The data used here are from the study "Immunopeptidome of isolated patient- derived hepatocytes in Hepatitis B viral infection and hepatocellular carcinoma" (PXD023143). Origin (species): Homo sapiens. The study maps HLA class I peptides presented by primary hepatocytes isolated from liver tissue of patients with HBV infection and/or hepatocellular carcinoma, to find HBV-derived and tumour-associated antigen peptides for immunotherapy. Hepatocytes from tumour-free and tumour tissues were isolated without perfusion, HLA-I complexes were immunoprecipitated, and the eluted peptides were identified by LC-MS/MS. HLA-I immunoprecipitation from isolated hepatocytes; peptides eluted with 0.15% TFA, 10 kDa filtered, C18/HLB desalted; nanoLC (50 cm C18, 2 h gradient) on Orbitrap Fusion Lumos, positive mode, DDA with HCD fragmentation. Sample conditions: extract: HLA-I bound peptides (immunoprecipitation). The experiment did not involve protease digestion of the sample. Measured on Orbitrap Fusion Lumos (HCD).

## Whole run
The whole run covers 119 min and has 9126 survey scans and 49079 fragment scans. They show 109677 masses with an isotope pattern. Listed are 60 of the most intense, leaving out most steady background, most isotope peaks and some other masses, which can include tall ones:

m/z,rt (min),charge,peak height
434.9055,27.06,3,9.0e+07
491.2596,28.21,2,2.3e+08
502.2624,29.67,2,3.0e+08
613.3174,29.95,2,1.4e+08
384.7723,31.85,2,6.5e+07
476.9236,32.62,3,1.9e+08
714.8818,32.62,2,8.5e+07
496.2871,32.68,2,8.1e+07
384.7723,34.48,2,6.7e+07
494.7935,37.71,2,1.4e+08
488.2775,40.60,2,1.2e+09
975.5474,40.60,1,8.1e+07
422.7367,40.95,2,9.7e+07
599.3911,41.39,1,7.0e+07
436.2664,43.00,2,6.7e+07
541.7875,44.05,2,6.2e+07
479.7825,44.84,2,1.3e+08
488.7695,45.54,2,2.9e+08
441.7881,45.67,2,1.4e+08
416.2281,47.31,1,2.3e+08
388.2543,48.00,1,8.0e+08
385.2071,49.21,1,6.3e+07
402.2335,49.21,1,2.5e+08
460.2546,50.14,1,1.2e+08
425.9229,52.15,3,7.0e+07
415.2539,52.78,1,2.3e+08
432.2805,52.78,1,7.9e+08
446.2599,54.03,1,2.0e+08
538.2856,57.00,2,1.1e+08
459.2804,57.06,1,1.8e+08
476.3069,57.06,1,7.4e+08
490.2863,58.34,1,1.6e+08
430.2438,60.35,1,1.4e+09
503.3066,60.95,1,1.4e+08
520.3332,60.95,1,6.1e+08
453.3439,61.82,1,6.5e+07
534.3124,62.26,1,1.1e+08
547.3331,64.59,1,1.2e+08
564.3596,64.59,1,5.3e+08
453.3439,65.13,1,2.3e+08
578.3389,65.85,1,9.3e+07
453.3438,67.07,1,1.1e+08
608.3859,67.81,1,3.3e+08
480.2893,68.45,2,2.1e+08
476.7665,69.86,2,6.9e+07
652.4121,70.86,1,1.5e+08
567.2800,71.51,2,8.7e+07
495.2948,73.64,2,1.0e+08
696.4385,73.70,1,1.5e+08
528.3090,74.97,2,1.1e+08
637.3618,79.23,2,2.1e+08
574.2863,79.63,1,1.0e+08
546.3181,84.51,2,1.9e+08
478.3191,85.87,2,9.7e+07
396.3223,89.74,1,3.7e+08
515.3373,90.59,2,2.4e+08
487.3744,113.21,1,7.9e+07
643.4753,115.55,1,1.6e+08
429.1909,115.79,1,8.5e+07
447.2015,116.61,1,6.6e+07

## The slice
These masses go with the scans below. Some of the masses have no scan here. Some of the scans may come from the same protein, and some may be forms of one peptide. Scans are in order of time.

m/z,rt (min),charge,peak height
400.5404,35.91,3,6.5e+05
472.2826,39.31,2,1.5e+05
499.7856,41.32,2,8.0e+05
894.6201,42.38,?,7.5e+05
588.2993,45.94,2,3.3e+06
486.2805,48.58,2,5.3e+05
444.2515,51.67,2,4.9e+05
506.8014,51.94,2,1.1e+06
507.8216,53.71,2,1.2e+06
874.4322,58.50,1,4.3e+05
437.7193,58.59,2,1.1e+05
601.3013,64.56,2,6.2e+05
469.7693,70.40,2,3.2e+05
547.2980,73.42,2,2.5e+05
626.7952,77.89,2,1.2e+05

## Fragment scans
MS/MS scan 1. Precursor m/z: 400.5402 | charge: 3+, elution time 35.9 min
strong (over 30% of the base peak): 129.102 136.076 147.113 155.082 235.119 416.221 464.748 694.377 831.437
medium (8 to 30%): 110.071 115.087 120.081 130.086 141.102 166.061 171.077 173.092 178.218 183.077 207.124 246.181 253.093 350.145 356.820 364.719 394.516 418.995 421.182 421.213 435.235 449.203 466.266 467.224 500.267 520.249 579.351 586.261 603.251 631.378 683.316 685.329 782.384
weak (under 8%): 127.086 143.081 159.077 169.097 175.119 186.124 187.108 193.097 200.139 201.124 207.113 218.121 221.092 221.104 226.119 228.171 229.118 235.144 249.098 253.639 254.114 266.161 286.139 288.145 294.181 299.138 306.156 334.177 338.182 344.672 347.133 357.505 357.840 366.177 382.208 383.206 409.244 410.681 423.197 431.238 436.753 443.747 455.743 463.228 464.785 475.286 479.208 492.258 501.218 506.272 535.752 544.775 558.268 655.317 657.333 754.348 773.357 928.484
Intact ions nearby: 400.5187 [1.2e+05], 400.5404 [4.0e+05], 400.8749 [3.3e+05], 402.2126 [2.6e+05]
Leading candidate: EAAPHDIGYVK
Confidence: 99%
Source protein: N-acetyl-D-glucosamine kinase (NAGK, Q9UJ70)
Assignments:
- 110.071: imm. H
- 115.087: AA-CO internal
- 129.102: y1-H2O
- 130.086: y1-NH3
- 136.076: imm. Y
- 141.102: AP-CO internal
- 143.081: AA internal
- 147.113: y1
- 169.097: AP internal
- 173.092: a2
- 183.077: b2-H2O
- 193.097: GY-CO internal
- 201.124: DI-CO internal
- 207.124: PH-CO internal
- 221.092: GY internal
- 228.171: y2-H2O
- 229.118: DI internal
- 235.119: PH internal
- 246.181: y2
- 253.093: HD internal
- 254.114: b3-H2O
- 286.139: DIG internal
- 306.156: APH internal
- 334.177: IGY internal
- 350.145: PHD internal
- 366.177: HDI internal
- 409.244: y3
- 416.221: y7^2
- 421.182: APHD internal
- 423.197: HDIG internal
- 449.203: DIGY internal
- 455.743: y8-H2O^2
- 463.228: PHDI internal
- 464.748: y8^2
- 466.266: y4
- 500.267: y9^2
- 520.249: PHDIG internal
- 579.351: y5
- 603.251: b6-H2O
- 683.316: PHDIGY internal
- 694.377: y6
- 773.357: b8-H2O
- 831.437: y7
- 928.484: y8

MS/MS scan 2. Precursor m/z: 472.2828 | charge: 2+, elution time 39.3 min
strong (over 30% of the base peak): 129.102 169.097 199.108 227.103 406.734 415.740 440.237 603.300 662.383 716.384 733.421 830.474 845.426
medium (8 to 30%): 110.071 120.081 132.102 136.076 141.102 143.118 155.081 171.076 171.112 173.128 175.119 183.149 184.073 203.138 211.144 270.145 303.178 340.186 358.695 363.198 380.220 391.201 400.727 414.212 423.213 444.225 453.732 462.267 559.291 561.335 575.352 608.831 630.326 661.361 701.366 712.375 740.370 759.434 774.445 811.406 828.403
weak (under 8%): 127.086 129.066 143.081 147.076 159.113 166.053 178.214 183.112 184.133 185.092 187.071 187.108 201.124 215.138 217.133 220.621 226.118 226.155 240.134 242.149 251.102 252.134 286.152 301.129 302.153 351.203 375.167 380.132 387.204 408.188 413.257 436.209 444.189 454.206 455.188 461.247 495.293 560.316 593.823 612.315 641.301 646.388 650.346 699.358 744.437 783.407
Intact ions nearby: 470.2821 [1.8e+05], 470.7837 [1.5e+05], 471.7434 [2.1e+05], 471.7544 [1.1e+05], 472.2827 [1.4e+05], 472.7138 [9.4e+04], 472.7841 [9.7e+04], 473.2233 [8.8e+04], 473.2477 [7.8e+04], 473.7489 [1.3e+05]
Leading candidate: IPATVVTSR
Confidence: 99%
Source protein: TOX high mobility group box family member 4 (TOX4, O94842)
Assignments:
- 175.119: y1
- 183.149: a2
- 211.144: b2
- 252.134: PAT-H2O internal
- 270.145: PAT internal
- 363.198: y3
- 406.734: y8-H2O^2
- 415.740: y8^2
- 462.267: y4
- 561.335: y5
- 662.383: y6
- 733.421: y7
- 830.474: y8
Apparently also in the isolation window: FPAAPAPKM(+15.99), charge 2, m/z 473.25; its peaks: y1 166.053, b4 387.204, y3 391.201, y5 559.291, y6 630.326, y7 701.366

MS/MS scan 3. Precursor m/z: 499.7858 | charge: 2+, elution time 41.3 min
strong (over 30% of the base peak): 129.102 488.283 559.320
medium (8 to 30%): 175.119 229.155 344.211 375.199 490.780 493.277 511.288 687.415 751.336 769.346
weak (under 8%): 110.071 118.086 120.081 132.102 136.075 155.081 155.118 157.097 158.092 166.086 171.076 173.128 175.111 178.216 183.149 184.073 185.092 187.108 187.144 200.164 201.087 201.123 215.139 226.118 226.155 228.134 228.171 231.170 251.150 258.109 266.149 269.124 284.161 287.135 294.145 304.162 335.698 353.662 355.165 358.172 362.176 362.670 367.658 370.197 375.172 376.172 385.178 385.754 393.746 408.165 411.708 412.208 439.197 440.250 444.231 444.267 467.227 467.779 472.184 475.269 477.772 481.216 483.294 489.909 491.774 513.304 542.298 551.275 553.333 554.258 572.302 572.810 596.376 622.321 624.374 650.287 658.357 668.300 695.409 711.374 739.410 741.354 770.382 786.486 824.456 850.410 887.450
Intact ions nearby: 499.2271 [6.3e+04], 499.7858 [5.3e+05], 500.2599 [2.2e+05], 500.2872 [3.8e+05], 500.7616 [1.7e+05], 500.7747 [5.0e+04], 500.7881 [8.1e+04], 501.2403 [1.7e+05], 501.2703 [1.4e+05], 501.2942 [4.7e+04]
Leading candidate: (-17.03)-QTVKALAER
Confidence: 99%
Source protein: Laminin subunit beta-2 (LAMB2, P55268)
Assignments:
- 158.092: y1-NH3
- 173.128: TV-CO internal
- 175.119: y1
- 185.092: a2
- 201.087: AE internal
- 201.123: TV internal
- 228.171: VK internal
- 284.161: a3
- 287.135: y2-NH3
- 294.145: b3-H2O
- 304.162: y2
- 335.698: y6-NH3^2
- 344.211: y6^2
- 358.172: y3-NH3
- 375.199: y3
- 393.746: y7^2
- 440.250: b4
- 444.267: y8^2
- 483.294: a5
- 488.283: y4
- 490.780: parent-H2O^2
- 493.277: b5-H2O
- 511.288: b5
- 542.298: y5-NH3
- 559.320: y5
- 596.376: a6
- 624.374: b6
- 687.415: y6
- 695.409: b7
- 786.486: y7
- 824.456: b8

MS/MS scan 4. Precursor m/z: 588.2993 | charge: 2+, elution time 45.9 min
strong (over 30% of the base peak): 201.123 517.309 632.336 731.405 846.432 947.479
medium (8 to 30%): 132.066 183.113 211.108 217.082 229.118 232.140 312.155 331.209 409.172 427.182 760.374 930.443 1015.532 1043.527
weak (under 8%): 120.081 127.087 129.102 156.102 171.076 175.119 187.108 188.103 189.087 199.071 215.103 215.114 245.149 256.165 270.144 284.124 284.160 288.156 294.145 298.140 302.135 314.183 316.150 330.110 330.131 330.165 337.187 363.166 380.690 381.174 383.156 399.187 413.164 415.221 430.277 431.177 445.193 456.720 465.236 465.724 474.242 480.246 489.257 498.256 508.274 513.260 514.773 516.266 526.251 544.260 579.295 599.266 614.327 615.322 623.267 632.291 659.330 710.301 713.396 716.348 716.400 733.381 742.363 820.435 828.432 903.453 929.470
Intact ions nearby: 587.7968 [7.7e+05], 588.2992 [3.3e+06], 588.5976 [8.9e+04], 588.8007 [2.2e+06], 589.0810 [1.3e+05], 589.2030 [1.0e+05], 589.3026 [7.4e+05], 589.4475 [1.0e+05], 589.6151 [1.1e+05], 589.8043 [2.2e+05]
Leading candidate: EVTDVDSVVGR
Confidence: 99%
Source protein: Dedicator of cytokinesis protein 8 (DOCK8, Q8NF50)
Assignments:
- 175.119: y1
- 187.108: SV internal
- 189.087: TD-CO internal
- 199.071: TD-H2O internal
- 201.123: a2
- 211.108: b2-H2O
- 215.103: DV internal
- 215.114: y2-NH3
- 217.082: TD internal
- 229.118: b2
- 232.140: y2
- 256.165: VVG internal
- 284.124: VDS-H2O internal
- 298.140: VTD-H2O internal
- 302.135: VDS internal
- 312.155: b3-H2O
- 314.183: y3-NH3
- 316.150: VTD internal
- 330.131: DVD internal
- 330.165: b3
- 331.209: y3
- 415.221: VTDV internal
- 427.182: b4-H2O
- 430.277: y4
- 431.177: TDVD internal
- 445.193: b4
- 465.236: y9-H2O^2
- 474.242: y9^2
- 514.773: y10-H2O^2
- 516.266: a5
- 517.309: y5
- 526.251: b5-H2O
- 544.260: b5
- 579.295: parent-H2O^2
- 614.327: y6-H2O
- 632.336: y6
- 713.396: y7-H2O
- 731.405: y7
- 846.432: y8
- 929.470: y9-H2O
- 947.479: y9

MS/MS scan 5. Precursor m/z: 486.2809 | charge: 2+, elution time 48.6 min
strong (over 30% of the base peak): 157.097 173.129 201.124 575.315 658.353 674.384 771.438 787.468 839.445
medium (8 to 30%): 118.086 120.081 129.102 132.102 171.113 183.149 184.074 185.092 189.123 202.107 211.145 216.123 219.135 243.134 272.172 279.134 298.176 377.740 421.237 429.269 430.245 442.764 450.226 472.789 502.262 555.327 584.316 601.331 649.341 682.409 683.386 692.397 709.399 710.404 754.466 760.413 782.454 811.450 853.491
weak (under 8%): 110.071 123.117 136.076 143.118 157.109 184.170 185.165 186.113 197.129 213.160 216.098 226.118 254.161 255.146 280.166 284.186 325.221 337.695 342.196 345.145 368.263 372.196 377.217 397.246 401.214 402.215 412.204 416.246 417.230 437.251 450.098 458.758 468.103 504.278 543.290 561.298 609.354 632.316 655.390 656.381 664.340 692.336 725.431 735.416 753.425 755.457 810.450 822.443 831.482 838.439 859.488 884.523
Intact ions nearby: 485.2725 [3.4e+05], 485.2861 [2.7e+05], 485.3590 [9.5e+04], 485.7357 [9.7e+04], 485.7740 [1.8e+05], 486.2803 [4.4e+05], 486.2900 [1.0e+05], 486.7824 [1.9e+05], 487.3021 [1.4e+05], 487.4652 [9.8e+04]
Leading candidate: SIIGVTEPR
Confidence: 99%
Source protein: Probable ATP-dependent RNA helicase DHX37 (DHX37, Q8IY37)
Assignments:
- 157.109: y1-H2O
- 173.129: a2
- 201.124: b2
- 254.161: y2-H2O
- 255.146: y2-NH3
- 272.172: y2
- 377.217: y7-H2O^2
- 401.214: y3
- 442.764: y8^2
- 502.262: y4
- 601.331: y5
- 658.353: y6
- 753.425: y7-H2O
- 771.438: y7
- 884.523: y8

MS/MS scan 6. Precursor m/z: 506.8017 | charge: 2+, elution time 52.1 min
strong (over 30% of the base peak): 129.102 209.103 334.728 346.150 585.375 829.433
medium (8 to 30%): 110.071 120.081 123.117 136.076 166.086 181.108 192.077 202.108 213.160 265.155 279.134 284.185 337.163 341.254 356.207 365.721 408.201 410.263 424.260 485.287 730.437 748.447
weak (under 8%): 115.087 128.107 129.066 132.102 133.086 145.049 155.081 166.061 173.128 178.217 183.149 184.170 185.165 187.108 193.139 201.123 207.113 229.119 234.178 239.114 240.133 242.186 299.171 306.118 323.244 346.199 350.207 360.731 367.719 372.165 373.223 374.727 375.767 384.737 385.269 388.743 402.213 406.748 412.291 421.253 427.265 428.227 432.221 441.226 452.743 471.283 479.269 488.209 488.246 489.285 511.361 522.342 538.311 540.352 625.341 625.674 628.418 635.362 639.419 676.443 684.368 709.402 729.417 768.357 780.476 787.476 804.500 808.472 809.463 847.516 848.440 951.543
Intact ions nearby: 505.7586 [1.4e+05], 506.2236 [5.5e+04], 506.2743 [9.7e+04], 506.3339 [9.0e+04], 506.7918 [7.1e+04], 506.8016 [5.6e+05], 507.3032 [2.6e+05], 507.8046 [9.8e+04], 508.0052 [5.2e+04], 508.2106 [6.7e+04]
Leading candidate: AHQAVKIVF
Confidence: 99%
Source protein: N-acetyl-D-glucosamine kinase (NAGK, Q9UJ70)
Assignments:
- 110.071: imm. H
- 120.081: imm. F
- 166.086: y1
- 181.108: a2
- 209.103: b2
- 265.155: y2
- 299.171: QAV internal
- 337.163: b3
- 341.254: VKI internal
- 365.721: b7-H2O^2
- 374.727: b7^2
- 408.201: b4
- 412.291: AVKI internal
- 424.260: b8^2
- 427.265: QAVK internal
- 471.283: y8^2
- 635.362: b6
- 676.443: y6
- 730.437: b7-H2O
- 748.447: b7
- 787.476: y7-NH3
- 804.500: y7
- 847.516: b8

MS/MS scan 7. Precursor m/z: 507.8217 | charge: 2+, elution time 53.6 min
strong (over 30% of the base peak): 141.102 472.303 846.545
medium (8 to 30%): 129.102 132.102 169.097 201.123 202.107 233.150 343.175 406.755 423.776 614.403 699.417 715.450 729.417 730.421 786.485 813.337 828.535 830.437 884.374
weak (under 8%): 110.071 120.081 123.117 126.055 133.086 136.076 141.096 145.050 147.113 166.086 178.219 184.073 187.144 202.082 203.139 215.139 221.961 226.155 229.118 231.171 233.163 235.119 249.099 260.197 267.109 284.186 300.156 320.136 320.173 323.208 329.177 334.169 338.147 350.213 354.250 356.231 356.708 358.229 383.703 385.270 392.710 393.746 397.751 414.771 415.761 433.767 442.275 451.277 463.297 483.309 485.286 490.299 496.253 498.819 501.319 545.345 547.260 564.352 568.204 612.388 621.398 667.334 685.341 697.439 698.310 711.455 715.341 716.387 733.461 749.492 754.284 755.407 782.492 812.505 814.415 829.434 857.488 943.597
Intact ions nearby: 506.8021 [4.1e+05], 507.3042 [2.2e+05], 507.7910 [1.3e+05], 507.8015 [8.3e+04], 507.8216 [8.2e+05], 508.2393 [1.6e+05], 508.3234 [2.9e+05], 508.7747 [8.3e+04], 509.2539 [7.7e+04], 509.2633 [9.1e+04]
Leading candidate: APPKKFLTL
Confidence: 99%
Source protein: Band 4.1-like protein 3 (EPB41L3, Q9Y2J2)
Assignments:
- 120.081: imm. F
- 132.102: y1
- 141.102: a2
- 169.097: b2
- 215.139: y2-H2O
- 226.155: PK internal
- 233.150: y2
- 323.208: PPK internal
- 354.250: PKK internal
- 414.771: y7-H2O^2
- 423.776: y7^2
- 442.275: b8^2
- 463.297: y8-H2O^2
- 472.303: y8^2
- 490.299: KFLT internal
- 498.819: parent-H2O^2
- 501.319: PKKF internal
- 614.403: PKKFL internal
- 621.398: y5
- 711.455: PPKKFL internal
- 715.450: PKKFLT internal
- 749.492: y6
- 782.492: b7
- 828.535: y7-H2O
- 846.545: y7
- 943.597: y8

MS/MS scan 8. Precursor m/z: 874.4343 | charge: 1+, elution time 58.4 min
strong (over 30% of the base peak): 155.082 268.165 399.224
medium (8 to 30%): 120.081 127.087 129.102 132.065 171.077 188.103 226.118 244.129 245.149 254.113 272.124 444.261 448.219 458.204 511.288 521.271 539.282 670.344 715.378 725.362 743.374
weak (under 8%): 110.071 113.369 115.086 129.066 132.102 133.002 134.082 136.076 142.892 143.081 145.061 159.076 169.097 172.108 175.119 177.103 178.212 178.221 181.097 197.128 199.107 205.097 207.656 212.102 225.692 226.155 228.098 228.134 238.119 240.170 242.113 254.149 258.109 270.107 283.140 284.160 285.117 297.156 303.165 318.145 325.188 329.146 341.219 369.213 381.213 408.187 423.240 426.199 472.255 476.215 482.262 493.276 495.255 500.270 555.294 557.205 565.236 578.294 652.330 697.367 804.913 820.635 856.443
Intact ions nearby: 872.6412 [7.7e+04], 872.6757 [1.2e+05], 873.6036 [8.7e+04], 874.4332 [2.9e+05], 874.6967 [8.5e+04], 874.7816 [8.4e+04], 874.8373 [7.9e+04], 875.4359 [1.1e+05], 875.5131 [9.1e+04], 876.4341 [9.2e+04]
Leading candidate: GPAAGLEM(+15.99)L
Confidence: 90%
Source protein: Kinesin light chain 3 (KLC3, Q6P597)
Assignments:
- 127.087: a2
- 132.102: y1
- 155.082: b2
- 226.118: b3
- 297.156: b4
- 521.271: y4
- 578.294: y5

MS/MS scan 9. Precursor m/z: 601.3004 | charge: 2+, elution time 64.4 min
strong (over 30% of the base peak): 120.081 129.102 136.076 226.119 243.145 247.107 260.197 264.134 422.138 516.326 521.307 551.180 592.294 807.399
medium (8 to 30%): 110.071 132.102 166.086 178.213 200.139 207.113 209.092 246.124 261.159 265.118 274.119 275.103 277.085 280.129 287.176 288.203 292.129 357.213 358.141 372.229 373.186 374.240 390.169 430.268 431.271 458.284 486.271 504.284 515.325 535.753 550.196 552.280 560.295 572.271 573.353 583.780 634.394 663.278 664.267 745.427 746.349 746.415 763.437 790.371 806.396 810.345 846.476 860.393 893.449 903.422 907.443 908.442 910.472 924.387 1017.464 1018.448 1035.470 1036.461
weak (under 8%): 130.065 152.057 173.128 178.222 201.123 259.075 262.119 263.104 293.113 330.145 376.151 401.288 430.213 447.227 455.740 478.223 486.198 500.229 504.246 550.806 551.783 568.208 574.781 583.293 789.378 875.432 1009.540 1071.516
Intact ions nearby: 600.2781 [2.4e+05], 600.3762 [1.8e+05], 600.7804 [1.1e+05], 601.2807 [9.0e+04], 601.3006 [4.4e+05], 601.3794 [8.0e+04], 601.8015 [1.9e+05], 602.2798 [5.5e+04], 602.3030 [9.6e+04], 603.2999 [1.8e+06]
Leading candidate: QYM(+15.99)ELFNKI
Confidence: 99%
Source protein: Mediator of RNA polymerase II transcription subunit 20 (MED20, Q9H944)
Assignments:
- 120.081: imm. F
- 132.102: y1
- 136.076: imm. Y
- 243.145: NK internal
- 259.075: M(+15.99)E-H2O internal
- 260.197: y2
- 261.159: y4^2
- 262.119: FN internal
- 264.134: a2
- 274.119: b2-H2O
- 275.103: b2-NH3
- 277.085: M(+15.99)E internal
- 292.129: b2
- 357.213: y3-NH3
- 374.240: y3
- 390.169: M(+15.99)EL internal
- 422.138: b3-NH3
- 447.227: y7-NH3^2
- 455.740: y7^2
- 504.246: ELFN internal
- 504.284: y4-NH3
- 521.307: y4
- 535.753: b8^2
- 550.196: b4-H2O
- 551.180: b4-NH3
- 568.208: b4
- 592.294: parent-H2O^2
- 634.394: y5
- 663.278: b5-H2O
- 664.267: b5-NH3
- 745.427: y6-H2O
- 746.415: y6-NH3
- 763.437: y6
- 810.345: b6-H2O
- 846.476: y7-CH4SO
- 893.449: y7-NH3
- 910.472: y7
- 924.387: b7-H2O
- 1009.540: y8-CH4SO

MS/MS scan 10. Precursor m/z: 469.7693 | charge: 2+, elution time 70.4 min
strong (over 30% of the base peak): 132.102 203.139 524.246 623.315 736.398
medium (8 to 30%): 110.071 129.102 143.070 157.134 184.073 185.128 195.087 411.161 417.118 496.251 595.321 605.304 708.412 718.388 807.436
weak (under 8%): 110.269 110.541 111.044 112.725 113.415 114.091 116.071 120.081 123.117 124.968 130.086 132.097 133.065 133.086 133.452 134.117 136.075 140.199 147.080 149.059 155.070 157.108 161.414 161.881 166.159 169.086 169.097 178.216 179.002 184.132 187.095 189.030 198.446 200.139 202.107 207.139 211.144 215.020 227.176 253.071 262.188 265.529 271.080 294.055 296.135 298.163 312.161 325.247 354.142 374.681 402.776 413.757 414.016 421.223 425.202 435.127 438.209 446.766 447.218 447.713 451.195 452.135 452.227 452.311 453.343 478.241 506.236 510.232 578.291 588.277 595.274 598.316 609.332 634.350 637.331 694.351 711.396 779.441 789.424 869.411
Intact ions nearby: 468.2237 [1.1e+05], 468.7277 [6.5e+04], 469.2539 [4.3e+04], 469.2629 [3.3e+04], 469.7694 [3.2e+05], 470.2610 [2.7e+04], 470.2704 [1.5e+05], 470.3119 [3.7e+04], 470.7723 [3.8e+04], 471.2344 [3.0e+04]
Leading candidate: GHTDIVLAL
Confidence: 99%
Source protein: Transducin beta-like protein 3 (TBL3, Q12788)
Assignments:
- 110.071: imm. H
- 114.091: y1-H2O
- 132.102: y1
- 185.128: y2-H2O
- 195.087: b2
- 203.139: y2
- 296.135: b3
- 312.161: b6^2
- 354.142: HTD internal
- 411.161: b4
- 496.251: a5
- 506.236: b5-H2O
- 524.246: b5
- 595.321: a6
- 605.304: b6-H2O
- 623.315: b6
- 718.388: b7-H2O
- 736.398: b7
- 779.441: a8
- 789.424: b8-H2O
- 807.436: b8

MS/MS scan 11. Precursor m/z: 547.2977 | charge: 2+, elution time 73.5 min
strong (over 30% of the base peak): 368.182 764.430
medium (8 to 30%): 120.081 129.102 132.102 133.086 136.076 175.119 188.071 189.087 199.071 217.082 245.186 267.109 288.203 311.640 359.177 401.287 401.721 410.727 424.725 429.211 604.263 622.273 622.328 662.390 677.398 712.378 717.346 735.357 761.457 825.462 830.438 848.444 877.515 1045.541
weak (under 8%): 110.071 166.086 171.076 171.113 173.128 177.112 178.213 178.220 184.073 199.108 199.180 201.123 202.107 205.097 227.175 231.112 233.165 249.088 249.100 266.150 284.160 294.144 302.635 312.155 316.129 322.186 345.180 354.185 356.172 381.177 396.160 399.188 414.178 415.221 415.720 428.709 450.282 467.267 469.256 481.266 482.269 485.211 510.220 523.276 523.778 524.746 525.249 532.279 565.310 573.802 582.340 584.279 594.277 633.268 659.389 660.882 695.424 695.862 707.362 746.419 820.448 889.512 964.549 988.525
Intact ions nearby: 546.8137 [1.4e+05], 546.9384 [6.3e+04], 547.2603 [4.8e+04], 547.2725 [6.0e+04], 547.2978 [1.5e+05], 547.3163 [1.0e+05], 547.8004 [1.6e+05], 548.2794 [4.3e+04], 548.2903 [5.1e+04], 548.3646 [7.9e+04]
Leading candidate: ESISEFILR
Confidence: 99%
Source protein: tRNA (guanosine(18)-2'-O)-methyltransferase TARBP1 (TARBP1, Q13395)
Assignments:
- 120.081: imm. F
- 175.119: y1
- 189.087: a2
- 199.071: b2-H2O
- 217.082: b2
- 288.203: y2
- 312.155: b3-H2O
- 399.188: b4-H2O
- 401.287: y3
- 659.389: y5-H2O
- 677.398: y5
- 746.419: y6-H2O
- 764.430: y6
- 877.515: y7
- 964.549: y8

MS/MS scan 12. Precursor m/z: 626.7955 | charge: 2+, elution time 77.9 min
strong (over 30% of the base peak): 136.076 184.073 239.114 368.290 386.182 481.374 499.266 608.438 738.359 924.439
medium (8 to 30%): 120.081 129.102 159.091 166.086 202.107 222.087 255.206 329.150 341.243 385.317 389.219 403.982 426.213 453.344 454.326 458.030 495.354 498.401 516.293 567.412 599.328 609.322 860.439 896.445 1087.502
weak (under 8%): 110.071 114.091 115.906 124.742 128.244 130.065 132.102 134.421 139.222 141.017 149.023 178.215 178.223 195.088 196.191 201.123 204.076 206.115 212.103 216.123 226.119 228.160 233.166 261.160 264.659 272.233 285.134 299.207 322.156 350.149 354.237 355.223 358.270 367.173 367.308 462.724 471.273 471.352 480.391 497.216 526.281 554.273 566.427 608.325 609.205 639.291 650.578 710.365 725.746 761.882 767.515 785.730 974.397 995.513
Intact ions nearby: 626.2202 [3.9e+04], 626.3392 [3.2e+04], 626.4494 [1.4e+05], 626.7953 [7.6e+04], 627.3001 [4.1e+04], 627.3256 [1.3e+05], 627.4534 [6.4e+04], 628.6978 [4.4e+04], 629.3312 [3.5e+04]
Leading candidate: RYAM(+15.99)TVWYF
Confidence: 95%
Source protein: Prolyl hydroxylase EGLN3 (EGLN3, Q9H6Z9)
Assignments:
- 120.081: imm. F
- 136.076: imm. Y
- 159.091: imm. W
- 166.086: y1
- 329.150: y2
- 462.724: b7^2
- 497.216: y3-H2O
- 639.291: b5
- 710.365: a6
- 738.359: b6
- 860.439: b7-CH4SO
- 896.445: a7
- 924.439: b7
- 1087.502: b8

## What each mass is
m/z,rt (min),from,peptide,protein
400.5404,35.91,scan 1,EAAPHDIGYVK,NAGK
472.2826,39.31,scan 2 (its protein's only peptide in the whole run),IPATVVTSR,TOX4 (rests on one peptide)
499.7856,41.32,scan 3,(-17.03)-QTVKALAER,LAMB2
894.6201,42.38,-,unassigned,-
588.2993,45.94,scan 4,EVTDVDSVVGR,DOCK8
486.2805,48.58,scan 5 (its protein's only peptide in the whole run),SIIGVTEPR,DHX37 (rests on one peptide)
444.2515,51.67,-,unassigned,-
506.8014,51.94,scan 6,AHQAVKIVF,NAGK
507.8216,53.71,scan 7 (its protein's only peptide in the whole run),APPKKFLTL,EPB41L3 (rests on one peptide)
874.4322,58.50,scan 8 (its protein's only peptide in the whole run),GPAAGLEM(+15.99)L,KLC3 (rests on one peptide)
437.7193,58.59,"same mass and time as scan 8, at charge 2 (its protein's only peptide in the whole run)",GPAAGLEM(+15.99)L,KLC3 (rests on one peptide)
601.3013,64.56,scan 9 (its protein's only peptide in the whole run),QYM(+15.99)ELFNKI,MED20 (rests on one peptide)
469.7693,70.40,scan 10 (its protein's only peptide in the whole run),GHTDIVLAL,TBL3 (rests on one peptide)
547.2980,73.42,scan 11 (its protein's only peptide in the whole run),ESISEFILR,TARBP1 (rests on one peptide)
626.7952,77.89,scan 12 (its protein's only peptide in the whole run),RYAM(+15.99)TVWYF,EGLN3 (rests on one peptide)

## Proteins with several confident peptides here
- Scans 1 and 6: 2 peptides of N-acetyl-D-glucosamine kinase (NAGK, Q9UJ70). These scans cover residues 160-168 and 175-185 of its 344 residues.